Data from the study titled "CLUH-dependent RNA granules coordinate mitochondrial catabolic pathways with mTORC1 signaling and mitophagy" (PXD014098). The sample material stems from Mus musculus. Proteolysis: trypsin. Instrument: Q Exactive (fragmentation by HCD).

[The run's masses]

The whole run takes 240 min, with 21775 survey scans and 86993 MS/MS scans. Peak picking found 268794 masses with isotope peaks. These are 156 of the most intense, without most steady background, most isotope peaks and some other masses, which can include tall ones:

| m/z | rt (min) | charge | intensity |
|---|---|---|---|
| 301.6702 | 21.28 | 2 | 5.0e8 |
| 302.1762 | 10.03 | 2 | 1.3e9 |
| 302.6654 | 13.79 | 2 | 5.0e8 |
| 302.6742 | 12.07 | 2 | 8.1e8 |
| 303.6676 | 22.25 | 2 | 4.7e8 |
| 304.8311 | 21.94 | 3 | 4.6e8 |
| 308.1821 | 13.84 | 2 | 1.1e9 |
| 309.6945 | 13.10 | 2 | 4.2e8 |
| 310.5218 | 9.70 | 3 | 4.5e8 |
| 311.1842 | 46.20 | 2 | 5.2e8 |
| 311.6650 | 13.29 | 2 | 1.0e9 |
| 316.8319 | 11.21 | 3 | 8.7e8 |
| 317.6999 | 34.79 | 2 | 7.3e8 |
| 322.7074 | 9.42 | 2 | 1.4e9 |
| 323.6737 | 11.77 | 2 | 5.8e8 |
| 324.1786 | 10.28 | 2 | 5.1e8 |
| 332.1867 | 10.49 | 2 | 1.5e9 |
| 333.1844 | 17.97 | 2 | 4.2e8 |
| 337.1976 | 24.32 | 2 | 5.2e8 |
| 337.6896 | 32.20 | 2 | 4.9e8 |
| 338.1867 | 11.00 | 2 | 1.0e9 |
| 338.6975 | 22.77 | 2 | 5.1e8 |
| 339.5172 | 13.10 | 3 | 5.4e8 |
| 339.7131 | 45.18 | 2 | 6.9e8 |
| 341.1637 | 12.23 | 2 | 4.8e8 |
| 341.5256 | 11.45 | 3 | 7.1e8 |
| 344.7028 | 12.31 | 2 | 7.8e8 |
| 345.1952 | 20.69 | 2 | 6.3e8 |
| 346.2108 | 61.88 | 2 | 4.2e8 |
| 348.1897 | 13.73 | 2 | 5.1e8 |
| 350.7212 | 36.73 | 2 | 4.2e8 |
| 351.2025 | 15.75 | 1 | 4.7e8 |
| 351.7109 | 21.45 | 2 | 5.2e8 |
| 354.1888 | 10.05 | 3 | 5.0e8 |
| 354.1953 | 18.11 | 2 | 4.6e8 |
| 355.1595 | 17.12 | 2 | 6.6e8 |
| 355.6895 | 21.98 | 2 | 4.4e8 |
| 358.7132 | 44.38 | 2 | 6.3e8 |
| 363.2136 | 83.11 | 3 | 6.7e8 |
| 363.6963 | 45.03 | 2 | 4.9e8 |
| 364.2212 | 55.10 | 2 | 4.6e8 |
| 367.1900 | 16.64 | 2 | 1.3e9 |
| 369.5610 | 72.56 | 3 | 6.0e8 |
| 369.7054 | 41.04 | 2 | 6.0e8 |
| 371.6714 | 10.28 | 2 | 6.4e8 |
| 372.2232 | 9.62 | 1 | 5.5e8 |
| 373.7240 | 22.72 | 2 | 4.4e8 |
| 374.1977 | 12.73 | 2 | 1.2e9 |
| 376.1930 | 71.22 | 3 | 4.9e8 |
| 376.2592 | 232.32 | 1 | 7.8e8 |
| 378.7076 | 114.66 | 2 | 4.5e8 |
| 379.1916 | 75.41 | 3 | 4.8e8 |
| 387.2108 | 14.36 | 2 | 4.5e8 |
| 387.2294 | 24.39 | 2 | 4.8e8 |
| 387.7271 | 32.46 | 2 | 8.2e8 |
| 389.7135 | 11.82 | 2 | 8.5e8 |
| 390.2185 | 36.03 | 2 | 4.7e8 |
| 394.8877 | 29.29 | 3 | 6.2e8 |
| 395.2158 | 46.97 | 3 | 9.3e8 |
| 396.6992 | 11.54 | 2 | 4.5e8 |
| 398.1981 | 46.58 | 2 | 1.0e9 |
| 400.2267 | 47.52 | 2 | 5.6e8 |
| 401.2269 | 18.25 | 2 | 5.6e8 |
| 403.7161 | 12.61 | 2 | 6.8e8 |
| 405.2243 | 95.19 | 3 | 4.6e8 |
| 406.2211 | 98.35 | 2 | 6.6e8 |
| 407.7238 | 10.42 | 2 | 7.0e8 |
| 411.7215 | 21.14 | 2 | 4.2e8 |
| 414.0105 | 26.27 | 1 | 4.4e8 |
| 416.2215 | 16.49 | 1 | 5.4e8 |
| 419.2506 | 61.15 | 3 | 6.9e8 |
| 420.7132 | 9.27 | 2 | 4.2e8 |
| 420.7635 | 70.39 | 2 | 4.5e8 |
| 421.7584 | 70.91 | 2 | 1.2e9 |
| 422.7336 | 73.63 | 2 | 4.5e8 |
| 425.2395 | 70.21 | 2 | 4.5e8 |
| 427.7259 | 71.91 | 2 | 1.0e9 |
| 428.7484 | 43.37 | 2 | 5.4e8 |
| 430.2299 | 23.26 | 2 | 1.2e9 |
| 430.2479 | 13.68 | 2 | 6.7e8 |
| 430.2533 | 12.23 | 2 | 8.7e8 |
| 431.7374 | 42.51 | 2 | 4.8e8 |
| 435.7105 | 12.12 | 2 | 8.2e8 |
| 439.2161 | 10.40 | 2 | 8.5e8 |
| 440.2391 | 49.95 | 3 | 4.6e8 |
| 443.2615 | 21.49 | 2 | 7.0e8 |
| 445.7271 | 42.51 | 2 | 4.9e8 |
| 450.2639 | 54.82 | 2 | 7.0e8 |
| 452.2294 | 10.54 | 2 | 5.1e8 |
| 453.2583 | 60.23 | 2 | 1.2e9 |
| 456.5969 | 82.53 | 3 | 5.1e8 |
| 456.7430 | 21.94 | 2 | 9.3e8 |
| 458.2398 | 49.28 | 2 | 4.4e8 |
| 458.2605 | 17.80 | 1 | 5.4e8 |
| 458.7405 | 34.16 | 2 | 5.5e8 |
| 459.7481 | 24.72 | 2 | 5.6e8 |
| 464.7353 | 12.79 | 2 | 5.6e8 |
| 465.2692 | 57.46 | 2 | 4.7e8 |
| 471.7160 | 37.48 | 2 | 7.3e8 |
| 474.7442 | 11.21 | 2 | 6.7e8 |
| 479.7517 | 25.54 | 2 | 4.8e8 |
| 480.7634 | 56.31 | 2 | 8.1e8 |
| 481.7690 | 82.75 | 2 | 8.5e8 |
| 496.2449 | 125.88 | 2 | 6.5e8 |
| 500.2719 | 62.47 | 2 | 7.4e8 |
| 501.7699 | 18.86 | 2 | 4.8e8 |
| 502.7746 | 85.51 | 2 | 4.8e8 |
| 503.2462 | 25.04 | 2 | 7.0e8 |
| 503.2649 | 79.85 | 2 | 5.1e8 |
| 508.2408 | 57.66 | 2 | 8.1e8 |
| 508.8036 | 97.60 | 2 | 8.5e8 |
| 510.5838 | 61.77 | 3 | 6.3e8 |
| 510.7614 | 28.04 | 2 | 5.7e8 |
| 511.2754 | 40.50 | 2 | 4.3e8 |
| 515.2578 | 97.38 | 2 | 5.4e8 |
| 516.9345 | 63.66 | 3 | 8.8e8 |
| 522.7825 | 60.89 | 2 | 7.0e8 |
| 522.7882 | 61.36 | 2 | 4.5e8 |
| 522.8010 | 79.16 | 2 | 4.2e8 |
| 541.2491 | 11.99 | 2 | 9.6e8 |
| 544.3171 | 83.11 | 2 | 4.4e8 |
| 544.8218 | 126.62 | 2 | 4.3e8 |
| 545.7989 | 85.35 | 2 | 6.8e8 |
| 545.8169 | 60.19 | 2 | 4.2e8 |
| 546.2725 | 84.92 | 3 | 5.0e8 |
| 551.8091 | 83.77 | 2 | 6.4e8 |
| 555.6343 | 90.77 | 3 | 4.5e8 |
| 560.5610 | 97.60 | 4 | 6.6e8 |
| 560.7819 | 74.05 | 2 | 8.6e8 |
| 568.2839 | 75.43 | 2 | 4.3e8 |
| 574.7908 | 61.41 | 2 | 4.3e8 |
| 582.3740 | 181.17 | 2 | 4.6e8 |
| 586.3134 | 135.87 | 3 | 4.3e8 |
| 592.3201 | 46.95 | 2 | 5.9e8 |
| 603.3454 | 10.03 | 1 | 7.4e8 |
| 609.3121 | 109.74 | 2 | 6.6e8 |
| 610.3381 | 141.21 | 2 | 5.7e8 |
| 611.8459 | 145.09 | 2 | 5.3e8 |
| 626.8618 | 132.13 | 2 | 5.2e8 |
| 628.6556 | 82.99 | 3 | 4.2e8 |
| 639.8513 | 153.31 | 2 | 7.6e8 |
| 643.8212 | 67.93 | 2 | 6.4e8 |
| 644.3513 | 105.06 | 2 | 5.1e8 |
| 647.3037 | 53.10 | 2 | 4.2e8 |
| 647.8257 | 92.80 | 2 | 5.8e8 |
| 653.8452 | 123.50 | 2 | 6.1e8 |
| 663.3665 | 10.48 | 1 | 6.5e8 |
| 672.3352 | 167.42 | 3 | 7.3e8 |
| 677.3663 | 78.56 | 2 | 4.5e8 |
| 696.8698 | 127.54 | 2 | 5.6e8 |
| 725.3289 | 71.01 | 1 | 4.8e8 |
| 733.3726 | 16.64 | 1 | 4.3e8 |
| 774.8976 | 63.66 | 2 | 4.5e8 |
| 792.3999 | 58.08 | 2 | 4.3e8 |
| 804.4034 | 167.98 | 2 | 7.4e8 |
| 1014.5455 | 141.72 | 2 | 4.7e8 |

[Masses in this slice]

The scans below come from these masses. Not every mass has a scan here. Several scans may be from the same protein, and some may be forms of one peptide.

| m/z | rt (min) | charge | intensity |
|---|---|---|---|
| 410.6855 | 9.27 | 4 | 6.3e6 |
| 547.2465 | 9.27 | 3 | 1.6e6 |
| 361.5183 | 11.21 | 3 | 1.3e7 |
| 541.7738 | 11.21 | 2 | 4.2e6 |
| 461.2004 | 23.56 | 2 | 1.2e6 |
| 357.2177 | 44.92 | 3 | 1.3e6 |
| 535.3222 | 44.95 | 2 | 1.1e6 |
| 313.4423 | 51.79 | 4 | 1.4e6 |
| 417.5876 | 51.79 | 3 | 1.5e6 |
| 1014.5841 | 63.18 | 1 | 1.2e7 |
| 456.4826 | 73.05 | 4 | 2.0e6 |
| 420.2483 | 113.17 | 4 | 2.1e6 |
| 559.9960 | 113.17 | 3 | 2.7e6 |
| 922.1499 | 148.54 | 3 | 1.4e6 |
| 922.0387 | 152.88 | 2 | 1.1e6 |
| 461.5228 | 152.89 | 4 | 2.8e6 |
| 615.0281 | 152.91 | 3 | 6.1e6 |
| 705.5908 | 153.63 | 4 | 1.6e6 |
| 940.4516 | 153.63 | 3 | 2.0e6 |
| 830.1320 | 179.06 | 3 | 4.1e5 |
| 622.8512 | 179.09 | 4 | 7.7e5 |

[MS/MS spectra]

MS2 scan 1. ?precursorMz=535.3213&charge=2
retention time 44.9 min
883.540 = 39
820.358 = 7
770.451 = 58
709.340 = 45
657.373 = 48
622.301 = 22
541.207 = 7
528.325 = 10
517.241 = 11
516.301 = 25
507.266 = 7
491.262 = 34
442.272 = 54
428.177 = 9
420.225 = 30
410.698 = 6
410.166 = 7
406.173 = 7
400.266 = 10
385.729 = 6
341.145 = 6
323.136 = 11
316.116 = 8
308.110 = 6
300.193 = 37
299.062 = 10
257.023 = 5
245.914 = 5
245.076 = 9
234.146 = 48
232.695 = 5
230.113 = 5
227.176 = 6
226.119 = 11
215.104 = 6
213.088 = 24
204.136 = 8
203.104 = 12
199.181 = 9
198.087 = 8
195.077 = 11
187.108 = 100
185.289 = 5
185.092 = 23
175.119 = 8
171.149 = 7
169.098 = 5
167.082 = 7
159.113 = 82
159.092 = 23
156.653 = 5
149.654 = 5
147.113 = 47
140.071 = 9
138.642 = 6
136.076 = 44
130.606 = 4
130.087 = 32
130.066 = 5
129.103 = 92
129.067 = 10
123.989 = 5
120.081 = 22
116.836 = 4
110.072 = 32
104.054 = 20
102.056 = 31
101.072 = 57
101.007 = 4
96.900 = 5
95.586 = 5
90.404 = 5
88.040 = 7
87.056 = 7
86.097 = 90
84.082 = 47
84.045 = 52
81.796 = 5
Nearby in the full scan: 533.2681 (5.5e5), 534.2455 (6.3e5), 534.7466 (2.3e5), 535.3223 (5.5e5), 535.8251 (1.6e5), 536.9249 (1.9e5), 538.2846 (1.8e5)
Peak identities: 147.113 (y1 +K) | 400.266 (y3 +PR) | 528.325 (y4 +Q) | 657.373 (y5 +E) | 770.451 (y6 +L) | 385.729 (y6²⁺) | 883.540 (y7 +L) | 442.272 (y7²⁺) | 187.108 (b2 +SV) | 300.193 (b3 +L) | 129.103 (y1-H2O) | 130.087 (y1-NH3) | 169.098 (b2-H2O) | 159.113 (a2) | 84.045 (immonium E-H2O) | 84.082 (immonium K-NH3) | 86.097 (immonium L/I) | 101.072 (immonium Q) | 102.056 (immonium E)
Best candidate: SVLLEQPRK - near certain, 99%

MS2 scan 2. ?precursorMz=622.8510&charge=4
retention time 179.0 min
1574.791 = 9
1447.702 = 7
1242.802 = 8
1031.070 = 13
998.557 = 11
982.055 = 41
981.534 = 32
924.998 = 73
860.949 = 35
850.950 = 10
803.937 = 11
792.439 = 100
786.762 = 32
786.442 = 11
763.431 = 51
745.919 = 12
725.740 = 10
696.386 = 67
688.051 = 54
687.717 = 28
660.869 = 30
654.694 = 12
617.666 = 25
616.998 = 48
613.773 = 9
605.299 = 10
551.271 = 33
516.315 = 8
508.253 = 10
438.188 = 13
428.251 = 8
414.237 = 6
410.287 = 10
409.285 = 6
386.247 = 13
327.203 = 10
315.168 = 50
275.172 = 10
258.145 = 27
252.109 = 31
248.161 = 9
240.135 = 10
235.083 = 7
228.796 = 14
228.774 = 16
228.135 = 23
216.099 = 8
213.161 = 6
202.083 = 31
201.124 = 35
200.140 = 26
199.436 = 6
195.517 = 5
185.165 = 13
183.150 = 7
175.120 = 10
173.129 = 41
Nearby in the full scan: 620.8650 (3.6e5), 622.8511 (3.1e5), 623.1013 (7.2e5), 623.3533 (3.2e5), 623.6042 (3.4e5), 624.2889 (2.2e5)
Peak identities: 275.172 (y2 +QK) | 516.315 (y5 +AAV) | 660.869 (y12²⁺) | 696.386 (y13²⁺ +A) | 745.919 (y14²⁺ +V) | 860.949 (y16²⁺ +DD) | 924.998 (y17²⁺ +K) | 616.998 (y17³⁺) | 981.534 (y18²⁺ +I) | 654.694 (y18³⁺) | 1031.070 (y19²⁺ +V) | 687.717 (y19³⁺) | 763.431 (y21³⁺ +NI) | 792.439 (y22³⁺ +S) | 201.124 (b2 +IS) | 315.168 (b3 +N) | 428.251 (b4 +I) | 998.557 (b9) | 258.145 (y2-NH3) | 173.129 (a2) | 185.165 (internal-IV-CO) | 200.140 (internal-NI-CO) | 202.083 (internal-SN) | 213.161 (internal-IV) | 228.135 (internal-NI) | 327.203 (internal-NIV) | 414.237 (internal-SNIV) | 688.051 (y19³⁺+i)
Best candidate: ISNIVIKDDVASEVYRAVAAVQK - near certain, 99%

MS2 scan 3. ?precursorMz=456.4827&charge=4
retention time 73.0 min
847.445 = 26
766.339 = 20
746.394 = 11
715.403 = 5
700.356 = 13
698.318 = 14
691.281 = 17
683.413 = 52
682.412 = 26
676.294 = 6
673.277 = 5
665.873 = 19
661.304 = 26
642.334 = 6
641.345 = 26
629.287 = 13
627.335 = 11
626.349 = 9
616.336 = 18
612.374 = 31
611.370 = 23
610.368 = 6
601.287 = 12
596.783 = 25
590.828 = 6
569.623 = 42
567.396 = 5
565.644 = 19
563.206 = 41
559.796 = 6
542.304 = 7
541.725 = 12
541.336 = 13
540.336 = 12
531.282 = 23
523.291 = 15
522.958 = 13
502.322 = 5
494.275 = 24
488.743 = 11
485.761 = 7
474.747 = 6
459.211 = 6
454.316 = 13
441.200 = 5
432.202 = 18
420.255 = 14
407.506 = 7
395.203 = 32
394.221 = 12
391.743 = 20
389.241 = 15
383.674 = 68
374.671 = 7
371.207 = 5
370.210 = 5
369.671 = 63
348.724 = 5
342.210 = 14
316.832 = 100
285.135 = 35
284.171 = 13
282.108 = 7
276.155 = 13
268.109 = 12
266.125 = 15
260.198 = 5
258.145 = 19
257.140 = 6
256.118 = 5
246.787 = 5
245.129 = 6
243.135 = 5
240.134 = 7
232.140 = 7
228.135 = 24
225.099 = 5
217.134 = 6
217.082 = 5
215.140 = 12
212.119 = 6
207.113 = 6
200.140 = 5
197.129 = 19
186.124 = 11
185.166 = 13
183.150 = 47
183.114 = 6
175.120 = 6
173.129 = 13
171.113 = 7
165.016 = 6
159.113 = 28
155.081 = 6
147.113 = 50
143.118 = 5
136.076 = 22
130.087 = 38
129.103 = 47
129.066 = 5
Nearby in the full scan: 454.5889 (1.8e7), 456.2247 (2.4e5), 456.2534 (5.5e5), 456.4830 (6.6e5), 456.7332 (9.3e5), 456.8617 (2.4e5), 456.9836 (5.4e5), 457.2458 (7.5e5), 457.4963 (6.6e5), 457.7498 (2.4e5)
Peak identities: 147.113 (y1 +K) | 276.155 (y2 +E) | 389.241 (y3 +L) | 502.322 (y4 +L) | 746.394 (y6 +DE) | 847.445 (y7 +T) | 629.287 (b5) | 766.339 (b6 +H) | 383.674 (b6²⁺) | 256.118 (b6³⁺) | 432.202 (b7²⁺ +P) | 488.743 (b8²⁺ +I) | 596.783 (b10²⁺ +TD) | 661.304 (b11²⁺ +E) | 441.200 (b11³⁺) | 129.103 (y1-H2O) | 130.087 (y1-NH3) | 258.145 (y2-H2O) | 374.671 (b6-H2O²⁺) | 601.287 (a5) | 459.211 (internal-ITDE) | 136.076 (immonium Y)
Best candidate: HYRDGHPITDELLEK - near certain, 99%

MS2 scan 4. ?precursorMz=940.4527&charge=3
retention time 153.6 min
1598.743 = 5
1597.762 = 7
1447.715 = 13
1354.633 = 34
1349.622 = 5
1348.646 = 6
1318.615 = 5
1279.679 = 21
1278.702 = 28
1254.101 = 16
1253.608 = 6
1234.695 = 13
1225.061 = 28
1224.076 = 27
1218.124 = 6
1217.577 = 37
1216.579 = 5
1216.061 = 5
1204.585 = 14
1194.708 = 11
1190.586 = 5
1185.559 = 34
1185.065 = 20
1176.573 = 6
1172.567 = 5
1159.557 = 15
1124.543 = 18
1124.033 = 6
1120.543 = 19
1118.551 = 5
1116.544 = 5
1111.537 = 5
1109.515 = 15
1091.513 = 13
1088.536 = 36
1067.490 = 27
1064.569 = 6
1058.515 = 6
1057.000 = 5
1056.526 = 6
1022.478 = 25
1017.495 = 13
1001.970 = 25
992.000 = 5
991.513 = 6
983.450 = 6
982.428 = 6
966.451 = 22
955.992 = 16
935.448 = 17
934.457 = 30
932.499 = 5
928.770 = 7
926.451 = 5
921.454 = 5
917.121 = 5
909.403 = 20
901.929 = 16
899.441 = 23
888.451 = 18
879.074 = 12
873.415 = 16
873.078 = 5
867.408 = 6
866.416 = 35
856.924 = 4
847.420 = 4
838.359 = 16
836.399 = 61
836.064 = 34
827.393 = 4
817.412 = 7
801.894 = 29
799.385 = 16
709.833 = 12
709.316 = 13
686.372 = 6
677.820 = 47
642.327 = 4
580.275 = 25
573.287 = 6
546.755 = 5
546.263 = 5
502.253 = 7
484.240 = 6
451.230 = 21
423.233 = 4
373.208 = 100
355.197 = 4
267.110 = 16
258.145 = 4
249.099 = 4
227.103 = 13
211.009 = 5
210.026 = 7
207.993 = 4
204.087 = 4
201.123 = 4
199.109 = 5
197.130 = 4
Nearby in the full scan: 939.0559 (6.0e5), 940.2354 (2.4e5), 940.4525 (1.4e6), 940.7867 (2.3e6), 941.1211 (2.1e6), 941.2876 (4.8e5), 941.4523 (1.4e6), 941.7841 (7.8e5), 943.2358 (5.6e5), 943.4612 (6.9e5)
Peak identities: 373.208 (y3 +PEK) | 502.253 (y4 +E) | 573.287 (y5 +A) | 686.372 (y6 +L) | 817.412 (y7 +M) | 888.451 (y8 +A) | 1017.495 (y9 +E) | 1088.536 (y10 +A) | 1217.577 (y11 +E) | 1354.633 (y12 +H) | 677.820 (y12²⁺) | 1597.762 (y15 +GSV) | 799.385 (y15²⁺) | 899.441 (y17²⁺ +SL) | 955.992 (y18²⁺ +L) | 991.513 (y19²⁺ +A) | 1120.543 (y21²⁺ +EE) | 1185.065 (y22²⁺ +E) | 1253.608 (y23²⁺ +H) | 836.064 (y23³⁺) | 879.074 (y24³⁺ +E) | 451.230 (b4) | 580.275 (b5 +E) | 709.316 (b6 +E) | 838.359 (b7 +E) | 909.403 (b8 +A) | 1022.478 (b9 +L) | 1109.515 (b10 +S) | 801.894 (b15²⁺) | 866.416 (b16²⁺ +E) | 901.929 (b17²⁺ +A) | 966.451 (b18²⁺ +E) | 1001.970 (b19²⁺ +A) | 1067.490 (b20²⁺ +M) | 1124.033 (b21²⁺ +L) | 1159.557 (b22²⁺ +A) | 1224.076 (b23²⁺ +E) | 258.145 (y2-H2O) | 355.197 (y3-H2O) | 484.240 (y4-H2O) | 847.420 (y16-NH3²⁺) | 1111.537 (y21-H2O²⁺) | 1091.513 (b10-H2O) | 546.263 (b10-H2O²⁺) | 1204.585 (b11-H2O) | 1348.646 (b13-H2O) | 1447.715 (b14-H2O) | 423.233 (a4) | 934.457 (precursor-H2O³⁺) | 199.109 (internal-EP-CO) | 201.123 (internal-LS) | 227.103 (internal-EP) | 249.099 (internal-EH-H2O) | 267.110 (internal-EH) | 836.399 (y23³⁺+i) | 1185.559 (y22²⁺+i) | 1254.101 (y23²⁺+i)
Best candidate: ALEHEEEALSLGSVHEAEAMLAEPEK - near certain, 99%

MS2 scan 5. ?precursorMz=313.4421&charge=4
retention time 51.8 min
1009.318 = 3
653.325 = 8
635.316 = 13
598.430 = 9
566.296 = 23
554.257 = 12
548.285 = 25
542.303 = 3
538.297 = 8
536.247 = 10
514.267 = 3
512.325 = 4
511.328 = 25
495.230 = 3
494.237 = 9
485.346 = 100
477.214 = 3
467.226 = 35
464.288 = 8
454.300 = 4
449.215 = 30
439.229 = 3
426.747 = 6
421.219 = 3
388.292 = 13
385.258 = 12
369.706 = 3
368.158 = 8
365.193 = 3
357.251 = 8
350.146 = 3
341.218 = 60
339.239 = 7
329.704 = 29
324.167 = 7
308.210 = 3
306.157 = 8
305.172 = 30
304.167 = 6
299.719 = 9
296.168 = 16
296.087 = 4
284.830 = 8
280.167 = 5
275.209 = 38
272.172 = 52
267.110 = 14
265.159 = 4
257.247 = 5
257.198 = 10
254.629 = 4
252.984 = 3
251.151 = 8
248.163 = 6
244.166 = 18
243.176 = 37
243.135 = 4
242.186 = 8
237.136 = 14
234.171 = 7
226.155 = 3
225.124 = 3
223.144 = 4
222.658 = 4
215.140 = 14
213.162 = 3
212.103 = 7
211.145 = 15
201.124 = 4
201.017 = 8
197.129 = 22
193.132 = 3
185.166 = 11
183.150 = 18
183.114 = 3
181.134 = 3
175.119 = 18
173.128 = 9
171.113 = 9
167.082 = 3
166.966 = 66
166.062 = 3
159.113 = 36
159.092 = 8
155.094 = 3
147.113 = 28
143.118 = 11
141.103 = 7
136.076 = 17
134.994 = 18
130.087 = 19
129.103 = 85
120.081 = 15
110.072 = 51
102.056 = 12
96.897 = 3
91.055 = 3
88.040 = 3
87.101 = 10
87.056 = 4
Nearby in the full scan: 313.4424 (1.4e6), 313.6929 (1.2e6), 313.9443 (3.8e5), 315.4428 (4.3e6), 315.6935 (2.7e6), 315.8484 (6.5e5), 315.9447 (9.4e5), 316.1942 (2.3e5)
Peak identities: 147.113 (y1 +K) | 275.209 (y2 +K) | 388.292 (y3 +I) | 485.346 (y4 +P) | 243.176 (y4²⁺) | 598.430 (y5 +L) | 299.719 (y5²⁺) | 324.167 (b3 +SVH) | 554.257 (b5 +ET) | 653.325 (b6 +V) | 129.103 (y1-H2O) | 130.087 (y1-NH3) | 257.198 (y2-H2O) | 306.157 (b3-H2O) | 536.247 (b5-H2O) | 635.316 (b6-H2O) | 159.113 (a2) | 339.239 (internal-PIK) | 350.146 (internal-HET-H2O) | 368.158 (internal-HET) | 467.226 (internal-VHET) | 102.056 (immonium E) | 110.072 (immonium H)
Best candidate: SVHETVLPIKK - near certain, 99%

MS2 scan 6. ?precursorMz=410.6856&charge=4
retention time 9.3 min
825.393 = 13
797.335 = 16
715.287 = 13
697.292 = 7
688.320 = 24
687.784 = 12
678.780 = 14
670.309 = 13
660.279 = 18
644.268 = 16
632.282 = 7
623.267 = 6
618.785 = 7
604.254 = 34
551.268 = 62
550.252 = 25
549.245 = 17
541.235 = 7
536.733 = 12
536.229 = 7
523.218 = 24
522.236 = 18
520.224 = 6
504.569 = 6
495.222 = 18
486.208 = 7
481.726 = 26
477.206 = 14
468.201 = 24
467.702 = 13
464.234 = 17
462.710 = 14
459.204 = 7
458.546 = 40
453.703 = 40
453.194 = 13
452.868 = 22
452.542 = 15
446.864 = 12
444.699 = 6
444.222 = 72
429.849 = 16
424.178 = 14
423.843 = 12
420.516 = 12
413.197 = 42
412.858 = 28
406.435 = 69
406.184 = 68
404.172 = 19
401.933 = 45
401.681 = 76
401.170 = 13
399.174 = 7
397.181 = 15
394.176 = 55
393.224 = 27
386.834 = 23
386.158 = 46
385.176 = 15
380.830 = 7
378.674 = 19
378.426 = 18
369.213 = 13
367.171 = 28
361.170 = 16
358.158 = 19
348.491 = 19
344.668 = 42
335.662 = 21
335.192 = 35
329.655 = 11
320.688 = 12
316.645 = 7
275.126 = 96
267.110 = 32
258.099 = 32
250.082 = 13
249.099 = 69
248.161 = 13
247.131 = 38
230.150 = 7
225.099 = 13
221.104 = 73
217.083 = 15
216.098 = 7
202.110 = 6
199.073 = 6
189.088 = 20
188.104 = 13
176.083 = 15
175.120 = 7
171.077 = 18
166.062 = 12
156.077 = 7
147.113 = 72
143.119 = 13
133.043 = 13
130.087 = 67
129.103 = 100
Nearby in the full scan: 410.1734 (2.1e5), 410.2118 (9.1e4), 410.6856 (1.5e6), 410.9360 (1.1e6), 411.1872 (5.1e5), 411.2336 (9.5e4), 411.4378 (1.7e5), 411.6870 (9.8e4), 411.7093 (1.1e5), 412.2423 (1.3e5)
Peak identities: 147.113 (y1 +K) | 248.161 (y2 +T) | 335.192 (y3 +S) | 464.234 (y4 +E) | 551.268 (y5 +S) | 688.320 (y6 +H) | 344.668 (y6²⁺) | 825.393 (y7 +H) | 413.197 (y7²⁺) | 481.726 (y8²⁺ +H) | 550.252 (y9²⁺ +H) | 367.171 (y9³⁺) | 618.785 (y10²⁺ +H) | 412.858 (y10³⁺) | 458.546 (y11³⁺ +H) | 378.426 (y12⁴⁺ +H) | 267.110 (b2 +EH) | 404.172 (b3 +H) | 541.235 (b4 +H) | 129.103 (y1-H2O) | 130.087 (y1-NH3) | 230.150 (y2-H2O) | 670.309 (y6-H2O) | 335.662 (y6-H2O²⁺) | 249.099 (b2-H2O) | 386.158 (b3-H2O) | 523.218 (b4-H2O) | 660.279 (b5-H2O) | 797.335 (b6-H2O) | 399.174 (b6-H2O²⁺) | 467.702 (b7-H2O²⁺) | 536.229 (b8-H2O²⁺) | 644.268 (b10-H2O²⁺) | 687.784 (b11-H2O²⁺) | 406.184 (precursor-H2O⁴⁺) | 406.435 (precursor-NH3⁴⁺) | 171.077 (internal-ST-H2O) | 189.088 (internal-ST) | 199.073 (internal-SE-H2O) | 217.083 (internal-SE) | 225.099 (internal-HS) | 247.131 (internal-HH-CO) | 275.126 (internal-HH) | 549.245 (internal-HHHH) | 378.674 (y12⁴⁺+i)
Best candidate: EHHHHHHHSESTK - near certain, 99%

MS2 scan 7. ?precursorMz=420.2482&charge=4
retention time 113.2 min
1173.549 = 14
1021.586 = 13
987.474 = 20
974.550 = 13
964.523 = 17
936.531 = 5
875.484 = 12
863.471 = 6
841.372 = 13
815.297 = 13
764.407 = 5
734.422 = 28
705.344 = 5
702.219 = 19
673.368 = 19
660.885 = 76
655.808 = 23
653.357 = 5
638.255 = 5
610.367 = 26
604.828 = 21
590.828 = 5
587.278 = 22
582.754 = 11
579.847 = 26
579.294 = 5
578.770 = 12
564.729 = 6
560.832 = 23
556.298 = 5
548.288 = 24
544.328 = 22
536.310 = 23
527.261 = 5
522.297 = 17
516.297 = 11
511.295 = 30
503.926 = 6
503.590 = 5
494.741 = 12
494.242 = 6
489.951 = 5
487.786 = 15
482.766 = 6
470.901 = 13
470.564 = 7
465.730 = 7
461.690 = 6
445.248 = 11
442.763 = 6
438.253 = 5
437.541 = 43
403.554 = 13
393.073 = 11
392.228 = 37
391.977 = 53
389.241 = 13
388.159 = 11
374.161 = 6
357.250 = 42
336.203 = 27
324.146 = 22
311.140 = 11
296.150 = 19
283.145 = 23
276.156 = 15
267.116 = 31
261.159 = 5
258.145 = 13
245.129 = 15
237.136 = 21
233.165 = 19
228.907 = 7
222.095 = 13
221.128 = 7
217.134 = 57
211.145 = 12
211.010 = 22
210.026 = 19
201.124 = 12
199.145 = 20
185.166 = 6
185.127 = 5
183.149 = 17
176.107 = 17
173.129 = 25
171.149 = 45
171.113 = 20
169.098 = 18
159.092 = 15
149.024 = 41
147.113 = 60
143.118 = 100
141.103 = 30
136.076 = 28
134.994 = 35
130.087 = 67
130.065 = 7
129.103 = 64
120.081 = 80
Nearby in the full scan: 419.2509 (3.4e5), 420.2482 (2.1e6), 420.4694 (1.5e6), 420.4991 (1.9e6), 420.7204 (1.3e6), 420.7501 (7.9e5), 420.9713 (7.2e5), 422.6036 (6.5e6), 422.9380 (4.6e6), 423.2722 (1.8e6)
Peak identities: 147.113 (y1 +K) | 357.250 (y3 +PL) | 442.763 (y7²⁺) | 1021.586 (y8 +H) | 511.295 (y8²⁺) | 560.832 (y9²⁺ +V) | 610.367 (y10²⁺ +V) | 660.885 (y11²⁺ +T) | 734.422 (y12²⁺ +F) | 489.951 (y12³⁺) | 522.297 (y13³⁺ +P) | 391.977 (y13⁴⁺) | 211.145 (b2 +LP) | 604.828 (b10²⁺) | 403.554 (b10³⁺) | 129.103 (y1-H2O) | 130.087 (y1-NH3) | 183.149 (a2) | 336.203 (internal-VVH) | 445.248 (internal-PFTV) | 120.081 (immonium F) | 392.228 (y13⁴⁺+i)
Best candidate: LPFTVVHEREIPLK - near certain, 99%
Further peaks fit a co-eluting peptide: AVVVHWGPC(+57.02)HFLEK, 4+, precursor 420.47. Ions: 171.113 (b2) | 276.156 (y2) | 389.241 (y3) | 536.310 (y4) | 673.368 (y5) | 987.474 (y8) | 1173.549 (y9)

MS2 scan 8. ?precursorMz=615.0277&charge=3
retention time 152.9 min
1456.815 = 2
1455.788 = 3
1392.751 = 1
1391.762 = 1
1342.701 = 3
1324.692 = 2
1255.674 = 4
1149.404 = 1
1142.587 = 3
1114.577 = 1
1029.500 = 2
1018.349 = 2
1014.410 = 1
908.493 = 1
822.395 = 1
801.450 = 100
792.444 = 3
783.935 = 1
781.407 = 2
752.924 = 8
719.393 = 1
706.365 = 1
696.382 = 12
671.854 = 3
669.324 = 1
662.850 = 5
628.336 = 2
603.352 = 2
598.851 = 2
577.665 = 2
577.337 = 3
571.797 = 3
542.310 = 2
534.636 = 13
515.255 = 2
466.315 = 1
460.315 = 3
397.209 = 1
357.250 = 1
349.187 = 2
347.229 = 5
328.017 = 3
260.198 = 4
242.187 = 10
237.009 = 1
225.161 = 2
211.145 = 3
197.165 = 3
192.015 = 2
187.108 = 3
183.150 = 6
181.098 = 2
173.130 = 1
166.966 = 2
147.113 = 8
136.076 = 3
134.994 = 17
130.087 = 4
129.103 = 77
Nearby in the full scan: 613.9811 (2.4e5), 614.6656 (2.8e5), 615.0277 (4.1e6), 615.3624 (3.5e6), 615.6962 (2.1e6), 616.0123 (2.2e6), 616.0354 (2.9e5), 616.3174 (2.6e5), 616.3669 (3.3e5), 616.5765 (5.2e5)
Peak identities: 147.113 (y1 +K) | 260.198 (y2 +L) | 347.229 (y3 +S) | 460.315 (y4 +L) | 603.352 (y10²⁺) | 1391.762 (y12 +GE) | 696.382 (y12²⁺) | 752.924 (y13²⁺ +L) | 801.450 (y14²⁺ +P) | 534.636 (y14³⁺) | 577.337 (y15³⁺ +K) | 242.187 (b2 +LK) | 792.444 (b14²⁺) | 129.103 (y1-H2O) | 130.087 (y1-NH3) | 225.161 (b2-NH3) | 783.935 (b14-NH3²⁺) | 183.150 (internal-PL-CO) | 211.145 (internal-PL) | 397.209 (internal-PLGE)
Best candidate: LKPLGEAEREFILSLK - near certain, 99%

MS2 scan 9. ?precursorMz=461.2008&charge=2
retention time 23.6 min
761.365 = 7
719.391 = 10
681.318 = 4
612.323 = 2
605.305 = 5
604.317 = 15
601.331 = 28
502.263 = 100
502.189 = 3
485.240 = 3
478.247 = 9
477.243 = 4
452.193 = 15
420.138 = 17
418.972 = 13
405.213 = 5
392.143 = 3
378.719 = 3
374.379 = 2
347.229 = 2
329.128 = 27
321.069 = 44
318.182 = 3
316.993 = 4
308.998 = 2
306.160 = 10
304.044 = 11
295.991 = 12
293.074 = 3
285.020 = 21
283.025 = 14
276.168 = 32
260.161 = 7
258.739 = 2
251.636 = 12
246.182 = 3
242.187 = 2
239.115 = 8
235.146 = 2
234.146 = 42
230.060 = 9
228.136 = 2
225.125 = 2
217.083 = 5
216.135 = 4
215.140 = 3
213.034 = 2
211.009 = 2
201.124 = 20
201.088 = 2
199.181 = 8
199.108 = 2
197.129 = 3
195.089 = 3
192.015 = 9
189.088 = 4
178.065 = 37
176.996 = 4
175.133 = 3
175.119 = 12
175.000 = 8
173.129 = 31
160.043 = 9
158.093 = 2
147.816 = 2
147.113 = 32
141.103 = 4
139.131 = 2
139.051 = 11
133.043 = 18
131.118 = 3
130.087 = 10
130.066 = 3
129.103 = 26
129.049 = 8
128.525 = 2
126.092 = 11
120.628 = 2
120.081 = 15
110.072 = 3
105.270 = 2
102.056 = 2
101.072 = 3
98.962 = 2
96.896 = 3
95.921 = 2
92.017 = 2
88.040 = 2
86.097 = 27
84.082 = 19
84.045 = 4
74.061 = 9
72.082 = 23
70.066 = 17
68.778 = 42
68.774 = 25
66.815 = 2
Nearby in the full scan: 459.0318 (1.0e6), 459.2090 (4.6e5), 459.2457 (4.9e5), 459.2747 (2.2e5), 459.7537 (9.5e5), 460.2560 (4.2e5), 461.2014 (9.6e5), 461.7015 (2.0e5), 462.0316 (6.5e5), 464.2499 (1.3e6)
Peak identities: 175.119 (y1 +R) | 276.168 (y2 +T) | 405.213 (y3 +E) | 502.263 (y4 +P) | 251.636 (y4²⁺) | 601.331 (y5 +V) | 761.365 (y6 +C(+57.02)) | 321.069 (b2 +C(+57.02)C(+57.02)) | 420.138 (b3 +V) | 158.093 (y1-NH3) | 485.240 (y4-NH3) | 133.043 (a1) | 293.074 (a2) | 392.143 (a3) | 452.193 (precursor-H2O²⁺) | 70.066 (immonium P) | 72.082 (immonium V) | 74.061 (immonium T) | 84.045 (immonium E-H2O) | 102.056 (immonium E)
Best candidate: C(+57.02)C(+57.02)VPETR - near certain, 99%

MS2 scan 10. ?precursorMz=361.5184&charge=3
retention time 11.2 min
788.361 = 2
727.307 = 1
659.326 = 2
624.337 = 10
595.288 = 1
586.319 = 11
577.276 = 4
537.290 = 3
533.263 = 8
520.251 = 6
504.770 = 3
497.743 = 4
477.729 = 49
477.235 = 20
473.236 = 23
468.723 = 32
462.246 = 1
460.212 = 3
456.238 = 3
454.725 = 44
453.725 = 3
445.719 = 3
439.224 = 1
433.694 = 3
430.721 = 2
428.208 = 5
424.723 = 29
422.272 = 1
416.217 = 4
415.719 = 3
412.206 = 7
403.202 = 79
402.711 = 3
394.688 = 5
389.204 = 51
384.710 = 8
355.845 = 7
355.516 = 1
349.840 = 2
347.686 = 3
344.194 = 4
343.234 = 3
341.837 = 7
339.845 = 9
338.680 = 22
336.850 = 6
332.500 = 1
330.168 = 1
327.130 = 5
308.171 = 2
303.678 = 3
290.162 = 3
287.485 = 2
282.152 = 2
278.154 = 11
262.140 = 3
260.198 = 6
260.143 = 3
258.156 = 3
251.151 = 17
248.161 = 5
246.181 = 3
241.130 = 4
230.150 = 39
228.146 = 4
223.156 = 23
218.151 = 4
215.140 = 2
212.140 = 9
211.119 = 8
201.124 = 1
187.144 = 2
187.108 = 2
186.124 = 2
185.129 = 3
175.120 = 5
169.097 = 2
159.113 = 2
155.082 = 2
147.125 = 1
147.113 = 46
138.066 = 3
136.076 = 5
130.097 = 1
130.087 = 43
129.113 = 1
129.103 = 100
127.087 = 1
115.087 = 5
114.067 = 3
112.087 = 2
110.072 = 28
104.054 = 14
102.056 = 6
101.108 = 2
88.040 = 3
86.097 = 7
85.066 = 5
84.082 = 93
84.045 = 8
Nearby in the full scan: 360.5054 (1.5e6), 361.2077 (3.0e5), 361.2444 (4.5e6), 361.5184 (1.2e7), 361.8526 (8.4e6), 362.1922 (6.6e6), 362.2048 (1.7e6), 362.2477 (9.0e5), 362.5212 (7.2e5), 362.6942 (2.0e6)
Peak identities: 147.113 (y1 +K) | 278.154 (y2 +M) | 282.152 (y4²⁺ +RE) | 428.208 (y6²⁺ +YE) | 228.146 (b2 +AR) | 520.251 (b4 +YE) | 338.680 (b5²⁺ +R) | 403.202 (b6²⁺ +E) | 468.723 (b7²⁺ +M) | 129.103 (y1-H2O) | 130.087 (y1-NH3) | 260.143 (y2-H2O) | 497.743 (y7-NH3²⁺) | 211.119 (b2-NH3) | 659.326 (b5-NH3) | 330.168 (b5-NH3²⁺) | 394.688 (b6-NH3²⁺) | 460.212 (b7-NH3²⁺) | 355.516 (precursor-H2O³⁺) | 355.845 (precursor-NH3³⁺) | 84.045 (immonium E-H2O) | 84.082 (immonium K-NH3) | 101.108 (immonium K) | 102.056 (immonium E) | 104.054 (immonium M) | 112.087 (immonium R-NH3) | 129.113 (immonium R) | 136.076 (immonium Y)
Best candidate: ARYEREMK - near certain, 98%
Further peaks fit a co-eluting peptide: HIGPGDK, 2+, precursor 362.19. Ions: 251.151 (b2) | 262.140 (y2) | 308.171 (b3) | 416.217 (y4) | 462.246 (b5) | 473.236 (y5) | 577.276 (b6) | 586.319 (y6)

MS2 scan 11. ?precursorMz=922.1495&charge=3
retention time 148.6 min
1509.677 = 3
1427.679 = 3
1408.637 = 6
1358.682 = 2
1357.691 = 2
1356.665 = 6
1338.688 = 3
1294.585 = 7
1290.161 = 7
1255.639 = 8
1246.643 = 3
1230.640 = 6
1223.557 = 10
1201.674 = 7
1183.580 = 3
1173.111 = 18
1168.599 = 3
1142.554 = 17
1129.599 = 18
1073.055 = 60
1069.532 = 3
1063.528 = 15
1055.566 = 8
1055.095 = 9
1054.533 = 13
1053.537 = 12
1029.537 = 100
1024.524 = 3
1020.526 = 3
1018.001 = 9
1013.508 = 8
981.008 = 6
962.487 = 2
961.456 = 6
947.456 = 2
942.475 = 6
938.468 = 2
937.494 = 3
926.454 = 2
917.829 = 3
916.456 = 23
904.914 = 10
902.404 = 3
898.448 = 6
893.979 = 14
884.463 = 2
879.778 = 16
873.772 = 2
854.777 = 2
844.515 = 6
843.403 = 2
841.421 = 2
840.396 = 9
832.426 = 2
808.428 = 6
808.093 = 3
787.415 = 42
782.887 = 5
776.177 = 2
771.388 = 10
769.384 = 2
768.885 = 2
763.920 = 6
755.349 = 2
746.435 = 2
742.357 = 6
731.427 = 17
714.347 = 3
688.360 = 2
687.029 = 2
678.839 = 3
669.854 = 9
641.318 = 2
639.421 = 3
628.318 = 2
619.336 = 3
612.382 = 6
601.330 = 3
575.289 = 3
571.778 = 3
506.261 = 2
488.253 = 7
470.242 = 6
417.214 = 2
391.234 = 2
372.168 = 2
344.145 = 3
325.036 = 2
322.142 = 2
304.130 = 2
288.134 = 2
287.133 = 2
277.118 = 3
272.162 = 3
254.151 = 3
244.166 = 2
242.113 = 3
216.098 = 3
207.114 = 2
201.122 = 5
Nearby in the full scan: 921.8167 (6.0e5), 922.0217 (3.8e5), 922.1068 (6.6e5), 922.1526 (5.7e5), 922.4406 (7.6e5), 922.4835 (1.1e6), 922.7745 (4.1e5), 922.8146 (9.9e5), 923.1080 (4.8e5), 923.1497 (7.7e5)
Peak identities: 746.435 (y7) | 763.920 (y15²⁺) | 893.979 (y17²⁺ +PY) | 937.494 (y18²⁺ +S) | 981.008 (y19²⁺ +S) | 1029.537 (y20²⁺ +P) | 1073.055 (y21²⁺ +S) | 1129.599 (y22²⁺ +L) | 1173.111 (y23²⁺ +S) | 1246.643 (y24²⁺ +F) | 1290.161 (y25²⁺ +S) | 272.162 (b3 +LAS) | 506.261 (b5 +FS) | 1020.526 (y20-H2O²⁺) | 254.151 (b3-H2O) | 488.253 (b5-H2O) | 601.330 (b6-H2O) | 244.166 (a3) | 304.130 (internal-SFS-H2O) | 322.142 (internal-SFS)
Best candidate: LASFSLSPSSPYPTTVGPVESSGLRAR selected as M+1 - very likely, 90%

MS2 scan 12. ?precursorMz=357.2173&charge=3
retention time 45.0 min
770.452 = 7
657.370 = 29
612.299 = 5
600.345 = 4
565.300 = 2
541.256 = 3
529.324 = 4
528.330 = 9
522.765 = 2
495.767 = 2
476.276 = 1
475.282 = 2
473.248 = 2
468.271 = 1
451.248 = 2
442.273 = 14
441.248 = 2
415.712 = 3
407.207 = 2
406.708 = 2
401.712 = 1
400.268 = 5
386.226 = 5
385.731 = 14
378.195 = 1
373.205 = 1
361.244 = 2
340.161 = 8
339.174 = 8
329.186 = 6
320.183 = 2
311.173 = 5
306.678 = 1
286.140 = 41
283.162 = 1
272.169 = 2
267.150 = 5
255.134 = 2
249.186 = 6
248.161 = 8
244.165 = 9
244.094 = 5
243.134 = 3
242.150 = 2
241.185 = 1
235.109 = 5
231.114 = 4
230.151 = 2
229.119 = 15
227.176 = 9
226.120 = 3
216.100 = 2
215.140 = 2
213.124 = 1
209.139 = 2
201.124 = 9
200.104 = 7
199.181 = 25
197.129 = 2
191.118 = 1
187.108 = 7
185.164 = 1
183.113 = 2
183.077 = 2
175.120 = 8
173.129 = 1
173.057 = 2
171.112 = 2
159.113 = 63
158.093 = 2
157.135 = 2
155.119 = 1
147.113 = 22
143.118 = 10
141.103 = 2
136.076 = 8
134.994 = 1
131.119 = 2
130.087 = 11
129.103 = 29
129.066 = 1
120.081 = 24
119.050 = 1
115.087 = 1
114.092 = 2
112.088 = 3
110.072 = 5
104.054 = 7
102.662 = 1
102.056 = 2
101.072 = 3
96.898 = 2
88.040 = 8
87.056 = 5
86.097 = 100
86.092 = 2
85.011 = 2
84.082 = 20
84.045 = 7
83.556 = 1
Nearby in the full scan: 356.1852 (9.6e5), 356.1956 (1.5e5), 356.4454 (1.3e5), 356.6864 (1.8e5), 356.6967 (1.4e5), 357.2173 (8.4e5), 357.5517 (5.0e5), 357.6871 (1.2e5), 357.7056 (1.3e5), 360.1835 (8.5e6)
Same neutral mass as scan 1, in a different charge state and at about the same time. The peaks in common include scan 1's b2, y1, y3, y4, y5, y6, y6²⁺ and y7²⁺.
Peak identities: 147.113 (y1 +K) | 400.268 (y3 +PR) | 528.330 (y4 +Q) | 657.370 (y5 +E) | 329.186 (y5²⁺) | 770.452 (y6 +L) | 385.731 (y6²⁺) | 442.273 (y7²⁺ +L) | 187.108 (b2 +SV) | 129.103 (y1-H2O) | 130.087 (y1-NH3) | 320.183 (y5-H2O²⁺) | 159.113 (a2) | 199.181 (internal-LL-CO) | 215.140 (internal-LE-CO) | 226.120 (internal-QP) | 227.176 (internal-LL) | 243.134 (internal-LE) | 84.045 (immonium E-H2O) | 84.082 (immonium K-NH3) | 86.097 (immonium L/I) | 101.072 (immonium Q) | 102.056 (immonium E) | 112.088 (immonium R-NH3)
Best candidate: SVLLEQPRK - near certain, 99%

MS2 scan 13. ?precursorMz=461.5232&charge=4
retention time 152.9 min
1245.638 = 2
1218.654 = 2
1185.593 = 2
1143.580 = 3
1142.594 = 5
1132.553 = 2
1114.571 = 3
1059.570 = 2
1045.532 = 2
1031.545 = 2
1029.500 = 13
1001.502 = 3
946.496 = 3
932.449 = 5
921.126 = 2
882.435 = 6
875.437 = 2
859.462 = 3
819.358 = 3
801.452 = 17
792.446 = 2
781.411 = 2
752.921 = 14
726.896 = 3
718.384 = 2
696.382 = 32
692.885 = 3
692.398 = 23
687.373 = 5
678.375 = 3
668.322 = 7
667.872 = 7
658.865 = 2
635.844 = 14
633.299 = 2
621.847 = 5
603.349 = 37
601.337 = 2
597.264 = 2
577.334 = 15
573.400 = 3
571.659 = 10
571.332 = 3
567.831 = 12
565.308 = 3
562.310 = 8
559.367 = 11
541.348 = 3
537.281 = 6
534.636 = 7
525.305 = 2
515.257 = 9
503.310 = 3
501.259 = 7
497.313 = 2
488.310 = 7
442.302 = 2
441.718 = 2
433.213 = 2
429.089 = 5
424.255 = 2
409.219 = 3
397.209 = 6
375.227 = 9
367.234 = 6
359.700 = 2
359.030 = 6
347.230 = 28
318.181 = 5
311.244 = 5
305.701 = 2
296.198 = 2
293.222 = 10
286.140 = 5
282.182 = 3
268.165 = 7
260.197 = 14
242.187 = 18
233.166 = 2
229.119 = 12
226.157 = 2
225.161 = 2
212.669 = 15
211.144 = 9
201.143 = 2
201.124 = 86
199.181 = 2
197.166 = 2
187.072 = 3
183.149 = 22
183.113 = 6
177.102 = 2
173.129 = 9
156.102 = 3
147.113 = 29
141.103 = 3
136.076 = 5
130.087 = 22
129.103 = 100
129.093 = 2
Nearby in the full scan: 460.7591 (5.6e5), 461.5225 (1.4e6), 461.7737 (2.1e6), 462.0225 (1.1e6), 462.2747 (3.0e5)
Same neutral mass as scan 8, at another charge and at about the same time. The peaks in common include scan 8's y2, y3, y10²⁺, y12²⁺, y13²⁺, y14²⁺, y14³⁺ and y15³⁺.
Peak identities: 147.113 (y1 +K) | 260.197 (y2 +L) | 347.230 (y3 +S) | 573.400 (y5 +IL) | 503.310 (y8²⁺ +REF) | 567.831 (y9²⁺ +E) | 603.349 (y10²⁺ +A) | 667.872 (y11²⁺ +E) | 696.382 (y12²⁺ +G) | 752.921 (y13²⁺ +L) | 801.452 (y14²⁺ +P) | 534.636 (y14³⁺) | 577.334 (y15³⁺ +K) | 242.187 (b2 +LK) | 562.310 (b10²⁺) | 635.844 (b11²⁺ +F) | 792.446 (b14²⁺ +ILS) | 129.103 (y1-H2O) | 130.087 (y1-NH3) | 442.302 (y4-H2O) | 658.865 (y11-H2O²⁺) | 687.373 (y12-H2O²⁺) | 225.161 (b2-NH3) | 311.244 (a3) | 268.165 (internal-PLG) | 397.209 (internal-PLGE)
Best candidate: LKPLGEAEREFILSLK - near certain, 99%

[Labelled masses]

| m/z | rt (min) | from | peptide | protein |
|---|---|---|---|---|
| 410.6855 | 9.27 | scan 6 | EHHHHHHHSESTK | Mecp2 |
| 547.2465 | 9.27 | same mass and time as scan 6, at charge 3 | EHHHHHHHSESTK | Mecp2 |
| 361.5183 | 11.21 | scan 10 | ARYEREMK | Hmgb1 |
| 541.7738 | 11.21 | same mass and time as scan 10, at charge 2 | ARYEREMK | Hmgb1 |
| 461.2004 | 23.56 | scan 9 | C(+57.02)C(+57.02)VPETR | Nln (or a close relative) |
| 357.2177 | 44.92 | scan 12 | SVLLEQPRK | IntS13 |
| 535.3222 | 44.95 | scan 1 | SVLLEQPRK | IntS13 |
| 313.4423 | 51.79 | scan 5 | SVHETVLPIKK | Mecp2 |
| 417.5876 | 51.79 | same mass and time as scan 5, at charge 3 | SVHETVLPIKK | Mecp2 |
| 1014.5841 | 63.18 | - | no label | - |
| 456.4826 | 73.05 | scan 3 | HYRDGHPITDELLEK | Nln |
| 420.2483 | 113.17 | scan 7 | LPFTVVHEREIPLK | Pigs |
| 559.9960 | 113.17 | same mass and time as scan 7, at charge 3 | LPFTVVHEREIPLK | Pigs |
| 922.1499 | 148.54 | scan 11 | LASFSLSPSSPYPTTVGPVESSGLRAR selected as M+1 | Tmem209 |
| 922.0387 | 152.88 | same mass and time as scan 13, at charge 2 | LKPLGEAEREFILSLK | Nln |
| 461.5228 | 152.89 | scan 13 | LKPLGEAEREFILSLK | Nln |
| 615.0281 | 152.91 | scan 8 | LKPLGEAEREFILSLK | Nln |
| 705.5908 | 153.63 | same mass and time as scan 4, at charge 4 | ALEHEEEALSLGSVHEAEAMLAEPEK | Pigs |
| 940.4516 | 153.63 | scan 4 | ALEHEEEALSLGSVHEAEAMLAEPEK | Pigs |
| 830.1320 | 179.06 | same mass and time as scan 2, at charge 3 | ISNIVIKDDVASEVYRAVAAVQK | Pigs |
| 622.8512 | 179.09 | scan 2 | ISNIVIKDDVASEVYRAVAAVQK | Pigs |

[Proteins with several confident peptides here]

- Scans 2, 4 and 7: 3 peptides of GPI-anchor transamidase component PIGS (Pigs, Q6PD26). These scans cover residues 82-95, 111-136 and 452-474 of its 555 residues.
- Scans 3, 8, 9 and 13: 3 peptides of Neurolysin, mitochondrial (Nln, Q91YP2). These scans cover residues 255-261, 326-341 and 548-562 of its 704 residues. 1 of the peptides could also come from a close relative.
- Scans 5 and 6: 2 peptides of Methyl-CpG-binding protein 2 (Mecp2, Q9Z2D6). These scans cover residues 295-305 and 365-377 of its 484 residues.